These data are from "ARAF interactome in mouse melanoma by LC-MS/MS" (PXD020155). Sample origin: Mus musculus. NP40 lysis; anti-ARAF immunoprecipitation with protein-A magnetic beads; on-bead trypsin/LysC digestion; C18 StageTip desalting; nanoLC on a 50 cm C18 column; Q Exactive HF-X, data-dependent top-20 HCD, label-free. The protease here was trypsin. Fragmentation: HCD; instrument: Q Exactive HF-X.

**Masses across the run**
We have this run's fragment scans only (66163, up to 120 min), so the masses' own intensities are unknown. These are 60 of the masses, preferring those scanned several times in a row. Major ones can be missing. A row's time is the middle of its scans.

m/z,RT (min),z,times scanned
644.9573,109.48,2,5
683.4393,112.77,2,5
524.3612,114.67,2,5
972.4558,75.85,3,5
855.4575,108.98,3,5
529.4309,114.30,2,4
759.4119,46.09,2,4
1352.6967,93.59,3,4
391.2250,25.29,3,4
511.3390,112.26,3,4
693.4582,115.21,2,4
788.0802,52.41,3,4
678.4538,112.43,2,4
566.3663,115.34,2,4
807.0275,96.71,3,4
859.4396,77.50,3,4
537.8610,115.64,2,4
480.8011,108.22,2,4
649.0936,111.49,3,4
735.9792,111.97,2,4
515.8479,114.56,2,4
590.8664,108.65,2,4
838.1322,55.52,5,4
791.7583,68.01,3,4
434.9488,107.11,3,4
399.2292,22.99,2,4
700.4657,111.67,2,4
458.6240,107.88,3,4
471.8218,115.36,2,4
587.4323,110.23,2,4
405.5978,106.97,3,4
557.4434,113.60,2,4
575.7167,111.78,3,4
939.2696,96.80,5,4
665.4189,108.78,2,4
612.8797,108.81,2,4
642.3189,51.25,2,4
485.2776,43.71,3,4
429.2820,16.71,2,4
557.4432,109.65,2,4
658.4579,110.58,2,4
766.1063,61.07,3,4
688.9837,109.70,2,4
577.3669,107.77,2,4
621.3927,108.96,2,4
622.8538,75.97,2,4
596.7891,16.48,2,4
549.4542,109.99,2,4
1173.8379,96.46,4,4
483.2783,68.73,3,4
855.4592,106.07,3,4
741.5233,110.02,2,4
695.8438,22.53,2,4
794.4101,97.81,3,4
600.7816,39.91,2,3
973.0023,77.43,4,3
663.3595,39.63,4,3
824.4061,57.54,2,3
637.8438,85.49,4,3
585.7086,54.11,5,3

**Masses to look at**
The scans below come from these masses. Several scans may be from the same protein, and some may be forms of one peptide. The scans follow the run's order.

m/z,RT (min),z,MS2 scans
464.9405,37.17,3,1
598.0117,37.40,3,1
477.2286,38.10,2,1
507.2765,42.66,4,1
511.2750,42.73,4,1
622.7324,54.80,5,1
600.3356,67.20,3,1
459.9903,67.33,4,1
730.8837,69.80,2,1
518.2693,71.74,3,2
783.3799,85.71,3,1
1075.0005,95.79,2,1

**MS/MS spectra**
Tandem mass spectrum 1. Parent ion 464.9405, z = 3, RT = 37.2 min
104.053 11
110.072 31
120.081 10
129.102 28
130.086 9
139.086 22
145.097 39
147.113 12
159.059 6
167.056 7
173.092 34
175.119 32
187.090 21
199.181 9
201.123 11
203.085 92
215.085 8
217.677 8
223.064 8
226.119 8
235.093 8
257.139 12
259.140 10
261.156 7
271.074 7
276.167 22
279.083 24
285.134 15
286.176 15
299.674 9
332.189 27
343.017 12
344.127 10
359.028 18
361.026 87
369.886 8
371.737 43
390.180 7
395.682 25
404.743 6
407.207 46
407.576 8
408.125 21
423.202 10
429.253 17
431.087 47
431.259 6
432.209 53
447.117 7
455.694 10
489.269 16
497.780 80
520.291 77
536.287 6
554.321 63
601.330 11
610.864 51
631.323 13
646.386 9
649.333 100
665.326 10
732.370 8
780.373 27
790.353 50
Sequence: TALIHDGLARGIR [99%]
Labelled peaks: 110.07 is immonium H | 145.10 is a2+ | 173.09 is b2+ | 175.12 is y1+ | 286.18 is b3+ | 369.89 is y10+++ | 371.74 is y7++ | 407.58 is y11+++ | 429.25 is y8++ | 431.26 is y12+++ | 489.27 is y9-NH3++ | 497.78 is y9++ | 554.32 is y10++ | 610.86 is y11++ | 646.39 is y12++
Apparently also in the isolation window: M[+15.9949]MEIMTR (2+, m/z 464.21): 276.17 is y2+ | 279.08 is b2+ | 407.21 is y3+ | 408.13 is b3+ | 520.29 is y4+ | 649.33 is y5+ | 780.37 is y6+

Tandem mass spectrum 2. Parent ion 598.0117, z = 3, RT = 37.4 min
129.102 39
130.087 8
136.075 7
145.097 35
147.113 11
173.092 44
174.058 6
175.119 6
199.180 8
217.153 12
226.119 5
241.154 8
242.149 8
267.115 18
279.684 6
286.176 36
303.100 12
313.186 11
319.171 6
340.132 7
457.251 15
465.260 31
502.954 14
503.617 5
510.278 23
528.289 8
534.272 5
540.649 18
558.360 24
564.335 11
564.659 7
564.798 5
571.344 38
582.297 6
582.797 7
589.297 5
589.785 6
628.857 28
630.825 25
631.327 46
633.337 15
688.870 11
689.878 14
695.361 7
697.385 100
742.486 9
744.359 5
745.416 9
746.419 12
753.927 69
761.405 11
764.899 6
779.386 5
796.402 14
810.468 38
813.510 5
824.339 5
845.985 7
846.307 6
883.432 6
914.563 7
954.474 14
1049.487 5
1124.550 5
Relative to scan 1, this peptide measures about 399.21 Da heavier. The peaks in common include that scan's b2+ and b3+. Shifted by that mass, divided by the ion's charge: scan 1's y7++ to 571.34 (y11++ here), y8++ to 628.86 (y12++ here), y9++ to 697.39 (y13++ here), y10++ to 753.93 (y14++ here), y10+++ to 502.95 (y14+++ here).
Sequence: TALIHDGLARGIREAAK [99%]
Labelled peaks: 129.10 is y1-H2O+ | 130.09 is y1-NH3+ | 145.10 is y3++ | 147.11 is y1+ | 173.09 is b2+ | 242.15 is int. GLA | 286.18 is b3+ | 502.95 is y14+++ | 540.65 is y15+++ | 571.34 is y11++ | 628.86 is y12++ | 633.34 is b6-H2O+ | 688.87 is y13-NH3++ | 697.39 is y13++ | 745.42 is y14-NH3++ | 753.93 is y14++ | 810.47 is y15++ | 845.99 is y16++

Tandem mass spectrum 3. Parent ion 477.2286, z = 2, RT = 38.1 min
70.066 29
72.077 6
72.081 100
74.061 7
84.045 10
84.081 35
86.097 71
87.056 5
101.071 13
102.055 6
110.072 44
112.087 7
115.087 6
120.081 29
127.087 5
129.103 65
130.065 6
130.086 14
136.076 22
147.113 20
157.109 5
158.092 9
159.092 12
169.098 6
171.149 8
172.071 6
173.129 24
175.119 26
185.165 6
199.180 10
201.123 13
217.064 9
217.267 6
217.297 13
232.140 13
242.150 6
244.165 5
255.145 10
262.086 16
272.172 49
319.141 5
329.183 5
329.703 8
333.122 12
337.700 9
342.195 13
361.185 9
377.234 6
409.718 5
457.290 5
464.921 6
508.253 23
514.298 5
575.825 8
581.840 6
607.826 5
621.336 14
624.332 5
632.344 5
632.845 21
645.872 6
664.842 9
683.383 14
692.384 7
Sequence: M[+15.9949]NALFEGR [99%]
Labelled peaks: 84.05 is immonium E-H2O | 86.10 is immonium L/I | 87.06 is immonium N | 102.06 is immonium E | 112.09 is immonium R-NH3 | 120.08 is immonium F | 157.11 is y1-H2O+ | 158.09 is y1-NH3+ | 175.12 is y1+ | 232.14 is y2+ | 262.09 is b2+ | 333.12 is b3+ | 361.19 is y3+ | 508.25 is y4+ | 621.34 is y5+ | 692.38 is y6+

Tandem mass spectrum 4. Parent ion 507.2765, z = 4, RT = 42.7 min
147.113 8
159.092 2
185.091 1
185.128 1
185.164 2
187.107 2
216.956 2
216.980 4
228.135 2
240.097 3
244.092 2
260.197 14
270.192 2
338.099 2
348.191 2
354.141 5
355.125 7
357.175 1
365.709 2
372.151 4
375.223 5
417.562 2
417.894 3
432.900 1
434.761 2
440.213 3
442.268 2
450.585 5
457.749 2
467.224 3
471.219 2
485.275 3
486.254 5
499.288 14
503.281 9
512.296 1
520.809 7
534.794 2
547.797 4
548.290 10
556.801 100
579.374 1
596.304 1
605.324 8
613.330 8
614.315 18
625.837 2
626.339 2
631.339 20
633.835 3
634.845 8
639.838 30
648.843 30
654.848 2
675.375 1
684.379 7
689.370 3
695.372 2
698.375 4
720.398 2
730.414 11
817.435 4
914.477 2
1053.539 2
Sequence: RLIGRTWNDPSVQQDIK [99%]
Labelled peaks: 147.11 is y1+ | 159.09 is immonium W | 185.09 is int. PS | 187.11 is int. SV | 228.14 is int. VQ | 244.09 is int. QD | 260.20 is y2+ | 270.19 is b2+ | 357.18 is int. QDI | 365.71 is y6++ | 372.15 is int. QQD | 375.22 is y3+ | 432.90 is b11+++ | 442.27 is b7++ | 457.75 is y8++ | 471.22 is int. VQQD | 485.28 is y4-H2O+ | 486.25 is y4-NH3+ | 499.29 is b8++ | 503.28 is y4+ | 547.80 is b9-H2O++ | 548.29 is b9-NH3++ | 556.80 is b9++ | 579.37 is b5-NH3+ | 605.32 is b10++ | 613.33 is y5-H2O+ | 614.32 is y5-NH3+ | 631.34 is y5+ | 639.84 is b11-H2O++ | 648.84 is b11++ | 689.37 is b12-H2O++ | 698.38 is b12++ | 730.41 is y6+ | 817.44 is y7+

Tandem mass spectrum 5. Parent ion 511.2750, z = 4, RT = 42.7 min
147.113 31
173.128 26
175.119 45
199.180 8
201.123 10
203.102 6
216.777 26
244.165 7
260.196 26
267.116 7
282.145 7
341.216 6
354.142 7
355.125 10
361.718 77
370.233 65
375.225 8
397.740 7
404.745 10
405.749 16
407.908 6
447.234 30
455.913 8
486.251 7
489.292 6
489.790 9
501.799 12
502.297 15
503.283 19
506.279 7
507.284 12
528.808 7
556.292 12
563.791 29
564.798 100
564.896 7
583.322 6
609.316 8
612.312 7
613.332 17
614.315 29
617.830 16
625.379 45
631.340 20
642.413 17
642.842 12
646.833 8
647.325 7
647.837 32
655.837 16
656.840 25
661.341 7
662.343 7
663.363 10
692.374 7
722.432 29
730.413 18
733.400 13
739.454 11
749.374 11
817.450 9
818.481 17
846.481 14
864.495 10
Relative to scan 4, this peptide measures about 15.99 Da heavier. Recurring here: that scan's y1+, y2+, y3+, y4+, y5+, y6+ and y7+. Shifted by that mass, divided by the ion's charge: that scan's b8++ to 507.28, b9++ to 564.80, b10++ to 613.33, b11++ to 656.84.
Sequence: RLIGRTW[+15.9949]NDPSVQQDIK [65%]
Labelled peaks: 147.11 is y1+ | 260.20 is y2+ | 375.23 is y3+ | 486.25 is y4-NH3+ | 503.28 is y4+ | 507.28 is b8++ | 556.29 is b9-NH3++ | 564.80 is b9++ | 613.33 is b10++ | 614.32 is y5-NH3+ | 631.34 is y5+ | 647.84 is b11-H2O++ | 656.84 is b11++ | 730.41 is y6+ | 817.45 is y7+

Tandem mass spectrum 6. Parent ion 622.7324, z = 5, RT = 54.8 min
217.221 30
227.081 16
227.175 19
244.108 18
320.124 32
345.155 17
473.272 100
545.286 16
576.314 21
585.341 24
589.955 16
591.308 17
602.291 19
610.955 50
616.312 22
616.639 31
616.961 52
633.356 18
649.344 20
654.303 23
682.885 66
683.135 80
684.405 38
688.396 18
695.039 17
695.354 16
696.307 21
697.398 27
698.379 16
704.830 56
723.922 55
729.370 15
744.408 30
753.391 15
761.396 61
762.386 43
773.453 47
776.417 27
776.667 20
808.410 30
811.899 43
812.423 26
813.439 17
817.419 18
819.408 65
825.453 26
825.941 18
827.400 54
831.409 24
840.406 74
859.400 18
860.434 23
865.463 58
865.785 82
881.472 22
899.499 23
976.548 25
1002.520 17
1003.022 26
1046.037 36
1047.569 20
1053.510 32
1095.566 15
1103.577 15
Sequence: LIGTMPGIHVSPEQQQQQLHSLREQVR [90%]
Labelled peaks: 227.18 is b2+ | 633.36 is y10++ | 697.40 is y11++ | 776.42 is y19+++ | 808.41 is b22+++ | 825.45 is y13++ | 865.46 is y22+++ | 1002.52 is y16++ | 1003.02 is y16++ iso1 | 1046.04 is y17++ | 1095.57 is y18++ | 1103.58 is b20-NH3++
Apparently also in the isolation window: RLDVTVQSFGWSDRAK (3+, m/z 622.33): 576.31 is y5+ | 684.41 is b6+ | 762.39 is y6+ | 819.41 is y7+ | 899.50 is b8+ | 1053.51 is y9+

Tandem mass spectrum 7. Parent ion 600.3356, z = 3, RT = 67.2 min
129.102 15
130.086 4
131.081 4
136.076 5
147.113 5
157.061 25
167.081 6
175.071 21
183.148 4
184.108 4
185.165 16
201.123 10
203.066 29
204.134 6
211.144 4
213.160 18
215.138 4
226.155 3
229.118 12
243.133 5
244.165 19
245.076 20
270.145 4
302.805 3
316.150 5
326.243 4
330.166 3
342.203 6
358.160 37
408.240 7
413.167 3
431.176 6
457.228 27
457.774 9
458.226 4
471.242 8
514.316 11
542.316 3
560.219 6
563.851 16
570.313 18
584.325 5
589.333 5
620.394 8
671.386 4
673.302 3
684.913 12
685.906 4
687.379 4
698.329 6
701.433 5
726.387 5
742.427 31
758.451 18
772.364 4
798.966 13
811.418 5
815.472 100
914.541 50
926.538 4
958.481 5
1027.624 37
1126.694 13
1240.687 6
Sequence: SDIDEIVLVGGSTRIPK [99%]
Labelled peaks: 129.10 is y1-H2O+ | 130.09 is y1-NH3+ | 147.11 is y1+ | 175.07 is a2+ | 183.15 is int. IP-CO | 185.17 is int. IV-CO | 201.12 is int. DI-CO | 203.07 is b2+ | 211.14 is int. IP | 213.16 is int. IV | 215.14 is int. EI-CO | 226.16 is y2-H2O+ | 229.12 is int. DI | 243.13 is int. EI | 244.17 is y2+ | 245.08 is int. DE | 316.15 is b3+ | 326.24 is int. IVL | 342.20 is int. EIV | 358.16 is int. IDE | 408.24 is y8++ | 413.17 is b4-H2O+ | 431.18 is b4+ | 457.23 is int. DEIV | 457.77 is y9++ | 471.24 is int. IDEI | 514.32 is y10++ | 560.22 is b5+ | 563.85 is y11++ | 620.39 is y12++ | 673.30 is b6+ | 684.91 is y13++ | 701.43 is y6+ | 742.43 is y14++ | 758.45 is y7+ | 772.36 is b7+ | 798.97 is y15++ | 815.47 is y8+ | 914.54 is y9+ | 1027.62 is y10+ | 1126.69 is y11+

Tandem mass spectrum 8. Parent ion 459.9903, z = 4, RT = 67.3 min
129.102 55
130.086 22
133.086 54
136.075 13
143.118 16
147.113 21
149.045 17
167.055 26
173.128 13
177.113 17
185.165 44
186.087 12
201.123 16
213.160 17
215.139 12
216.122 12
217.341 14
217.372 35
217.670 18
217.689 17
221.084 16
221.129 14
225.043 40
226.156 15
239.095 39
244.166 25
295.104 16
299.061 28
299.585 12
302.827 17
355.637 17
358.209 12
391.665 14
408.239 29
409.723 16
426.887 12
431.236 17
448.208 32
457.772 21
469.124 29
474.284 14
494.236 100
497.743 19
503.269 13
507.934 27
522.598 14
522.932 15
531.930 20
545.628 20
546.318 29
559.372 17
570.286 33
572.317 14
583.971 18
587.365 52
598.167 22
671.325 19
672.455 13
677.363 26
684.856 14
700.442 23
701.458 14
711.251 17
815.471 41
Relative to scan 7, the neutral mass is about 37.95 Da heavier. The peaks in common include that scan's y1+, y2+, y8+, y8++ and y9++. Shifted by that mass: that scan's b4+ to 469.12, b5+ to 598.17, b6+ to 711.25.
Sequence: SDIDEIVLVGGSTRIPK and a calcium ion in place of two protons (+37.947 Da), position not fixed by the fragments [90%]
Labelled peaks: 129.10 is y1-H2O+ | 130.09 is y1-NH3+ | 147.11 is y1+ | 226.16 is y2-H2O+ | 244.17 is y2+ | 408.24 is y8++ | 457.77 is y9++ | 469.12 is b4+ | 507.93 is y14+++ | 545.63 is y15+++ | 583.97 is y16+++ | 598.17 is b5+ | 711.25 is b6+ | 815.47 is y8+

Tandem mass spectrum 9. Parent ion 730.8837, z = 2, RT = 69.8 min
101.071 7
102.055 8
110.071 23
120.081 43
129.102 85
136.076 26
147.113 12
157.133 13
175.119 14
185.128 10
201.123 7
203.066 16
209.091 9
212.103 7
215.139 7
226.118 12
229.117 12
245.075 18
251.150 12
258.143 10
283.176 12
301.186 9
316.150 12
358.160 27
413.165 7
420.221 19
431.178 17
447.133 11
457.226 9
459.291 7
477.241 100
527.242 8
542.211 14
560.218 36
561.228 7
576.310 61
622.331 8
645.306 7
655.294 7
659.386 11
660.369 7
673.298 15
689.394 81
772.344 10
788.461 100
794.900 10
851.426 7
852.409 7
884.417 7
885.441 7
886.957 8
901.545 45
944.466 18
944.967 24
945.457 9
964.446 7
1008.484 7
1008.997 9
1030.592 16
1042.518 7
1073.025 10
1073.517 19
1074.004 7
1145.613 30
Compared with scan 7, this peptide measures about 338.23 Da lighter. The peaks in common include scan 7's b2+, b3+, b4+, b5+ and b6+. Shifted by that mass: that scan's y7+ to 420.22 (y4+ here), y8+ to 477.24 (y5+ here), y9+ to 576.31 (y6+ here), y10+ to 689.39 (y7+ here), y11+ to 788.46 (y8+ here).
Sequence: SDIDEIVLVGGSTR [99%]
Labelled peaks: 102.06 is immonium E | 175.12 is y1+ | 201.12 is int. DI-CO | 203.07 is b2+ | 229.12 is int. DI | 245.08 is int. DE | 316.15 is b3+ | 358.16 is int. IDE | 413.17 is b4-H2O+ | 420.22 is y4+ | 431.18 is b4+ | 457.23 is int. DEIV | 477.24 is y5+ | 542.21 is b5-H2O+ | 560.22 is b5+ | 576.31 is y6+ | 645.31 is a6+ | 655.29 is b6-H2O+ | 673.30 is b6+ | 689.39 is y7+ | 788.46 is y8+ | 901.55 is y9+ | 1030.59 is y10+ | 1145.61 is y11+

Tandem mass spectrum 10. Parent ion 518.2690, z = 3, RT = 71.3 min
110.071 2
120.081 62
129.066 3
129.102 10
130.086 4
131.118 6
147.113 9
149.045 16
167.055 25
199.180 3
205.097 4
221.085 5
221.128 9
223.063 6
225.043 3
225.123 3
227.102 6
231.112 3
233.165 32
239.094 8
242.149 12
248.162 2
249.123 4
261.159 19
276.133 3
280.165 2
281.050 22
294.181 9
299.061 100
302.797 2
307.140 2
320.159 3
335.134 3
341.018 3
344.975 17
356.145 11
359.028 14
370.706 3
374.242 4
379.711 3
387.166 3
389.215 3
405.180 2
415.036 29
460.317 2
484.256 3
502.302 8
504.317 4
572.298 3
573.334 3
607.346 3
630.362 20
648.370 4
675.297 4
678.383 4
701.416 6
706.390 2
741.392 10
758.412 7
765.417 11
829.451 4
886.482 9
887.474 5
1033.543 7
Sequence: TFAPEEISAM[+15.9949]VLTK [99%]
Labelled peaks: 120.08 is immonium F | 129.10 is y1-H2O+ | 130.09 is y1-NH3+ | 147.11 is y1+ | 221.13 is a2+ | 231.11 is b2-H2O+ | 248.16 is y2+ | 249.12 is b2+ | 320.16 is b3+ | 460.32 is y4+ | 607.35 is y5+ | 675.30 is b6+ | 678.38 is y6+ | 701.42 is y7-CH4SO+ | 765.42 is y7+

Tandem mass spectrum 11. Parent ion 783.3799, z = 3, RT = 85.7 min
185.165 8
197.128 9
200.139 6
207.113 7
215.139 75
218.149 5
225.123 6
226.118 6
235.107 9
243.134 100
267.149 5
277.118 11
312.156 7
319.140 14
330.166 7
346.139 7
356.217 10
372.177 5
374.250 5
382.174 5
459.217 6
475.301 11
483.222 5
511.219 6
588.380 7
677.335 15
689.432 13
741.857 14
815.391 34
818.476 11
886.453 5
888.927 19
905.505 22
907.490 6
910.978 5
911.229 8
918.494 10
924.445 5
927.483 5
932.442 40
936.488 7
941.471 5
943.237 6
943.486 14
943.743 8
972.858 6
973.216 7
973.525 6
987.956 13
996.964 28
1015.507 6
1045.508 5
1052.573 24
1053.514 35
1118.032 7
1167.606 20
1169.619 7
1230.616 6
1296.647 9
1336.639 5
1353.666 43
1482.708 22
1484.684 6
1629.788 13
Sequence: IEIESFFEGEDFSETLTRAK [99%]
Labelled peaks: 200.14 is y2-H2O+ | 207.11 is int. SF-CO | 215.14 is a2+ | 218.15 is y2+ | 225.12 is b2-H2O+ | 235.11 is int. SF | 243.13 is b2+ | 277.12 is int. FE | 312.16 is int. IES-H2O | 330.17 is int. IES | 356.22 is b3+ | 372.18 is int. EIE | 374.25 is y3+ | 382.17 is int. SFF | 475.30 is y4+ | 511.22 is int. ESFF | 588.38 is y5+ | 677.34 is y12++ | 689.43 is y6+ | 741.86 is y13++ | 815.39 is y14++ | 818.48 is y7+ | 888.93 is y15++ | 905.51 is y8+ | 932.44 is y16++ | 987.96 is y17-H2O++ | 996.96 is y17++ | 1052.57 is y9+ | 1053.51 is y18++ | 1118.03 is y19++ | 1167.61 is y10+ | 1296.65 is y11+ | 1336.64 is y12-NH3+ | 1353.67 is y12+ | 1482.71 is y13+ | 1629.79 is y14+

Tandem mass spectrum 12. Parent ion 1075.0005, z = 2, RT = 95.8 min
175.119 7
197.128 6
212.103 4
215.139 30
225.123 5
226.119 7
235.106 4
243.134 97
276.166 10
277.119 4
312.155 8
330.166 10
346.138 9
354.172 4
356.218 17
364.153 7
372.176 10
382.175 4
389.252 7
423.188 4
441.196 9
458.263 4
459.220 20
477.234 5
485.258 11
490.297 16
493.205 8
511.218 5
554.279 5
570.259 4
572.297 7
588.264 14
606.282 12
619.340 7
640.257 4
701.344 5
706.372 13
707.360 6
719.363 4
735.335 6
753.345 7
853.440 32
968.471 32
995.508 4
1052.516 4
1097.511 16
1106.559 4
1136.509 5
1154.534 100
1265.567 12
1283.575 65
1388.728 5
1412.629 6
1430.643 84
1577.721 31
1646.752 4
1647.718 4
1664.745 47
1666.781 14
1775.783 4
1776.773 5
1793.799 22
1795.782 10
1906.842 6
Relative to scan 11, the neutral mass is about 199.13 Da lighter. Shared peaks include that scan's b2+ and b3+. Shifted by that mass: scan 11's y3+ to 175.12 (y1+ here), y4+ to 276.17 (y2+ here), y5+ to 389.25 (y3+ here), y6+ to 490.30 (y4+ here), y7+ to 619.34 (y5+ here).
Sequence: IEIESFFEGEDFSETLTR [99%]
Labelled peaks: 175.12 is y1+ | 215.14 is a2+ | 225.12 is b2-H2O+ | 235.11 is int. SF | 243.13 is b2+ | 276.17 is y2+ | 277.12 is int. FE | 312.16 is int. IES-H2O | 330.17 is int. IES | 346.14 is int. ESF-H2O | 356.22 is b3+ | 364.15 is int. ESF | 372.18 is int. EIE | 382.18 is int. SFF | 389.25 is y3+ | 477.23 is int. IESF | 485.26 is b4+ | 490.30 is y4+ | 511.22 is int. ESFF | 554.28 is b5-H2O+ | 572.30 is b5+ | 619.34 is y5+ | 701.34 is b6-H2O+ | 706.37 is y6+ | 719.36 is b6+ | 853.44 is y7+ | 968.47 is y8+ | 1097.51 is y9+ | 1136.51 is y10-H2O+ | 1154.53 is y10+ | 1265.57 is y11-H2O+ | 1283.58 is y11+ | 1412.63 is y12-H2O+ | 1430.64 is y12+ | 1577.72 is y13+ | 1646.75 is y14-H2O+ | 1647.72 is y14-NH3+ | 1664.75 is y14+ | 1775.78 is y15-H2O+ | 1776.77 is y15-NH3+ | 1793.80 is y15+

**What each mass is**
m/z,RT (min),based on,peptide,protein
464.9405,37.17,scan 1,TALIHDGLARGIR,Rps12
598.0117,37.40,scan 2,TALIHDGLARGIREAAK,Rps12
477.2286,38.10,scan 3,M[+15.9949]NALFEGR,Pnn
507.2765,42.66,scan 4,RLIGRTWNDPSVQQDIK,Hspa5
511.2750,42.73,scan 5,RLIGRTW[+15.9949]NDPSVQQDIK (uncertain),"Hspa5, if the peptide is right"
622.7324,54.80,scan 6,LIGTMPGIHVSPEQQQQQLHSLREQVR,Med9
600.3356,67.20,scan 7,SDIDEIVLVGGSTRIPK,Hspa5
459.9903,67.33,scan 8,"SDIDEIVLVGGSTRIPK, carrying a calcium ion in place of two protons (+37.947 Da) at an undetermined site",Hspa5
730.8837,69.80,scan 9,SDIDEIVLVGGSTR,Hspa5
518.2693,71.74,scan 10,TFAPEEISAM[+15.9949]VLTK,Hspa5
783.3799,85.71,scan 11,IEIESFFEGEDFSETLTRAK,Hspa5
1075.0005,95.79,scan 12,IEIESFFEGEDFSETLTR,Hspa5

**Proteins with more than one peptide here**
- Scans 1 and 2: 2 peptides of Small ribosomal subunit protein eS12 (Rps12, P63323). These scans cover residues 24-40 of its 132 residues.
- Scans 4, 7, 8, 9, 10, 11 and 12: 6 peptides of Endoplasmic reticulum chaperone BiP (Hspa5, P20029). These scans cover residues 98-114, 140-153, 308-327 and 355-371 of its 655 residues. Scan 5 may belong here too.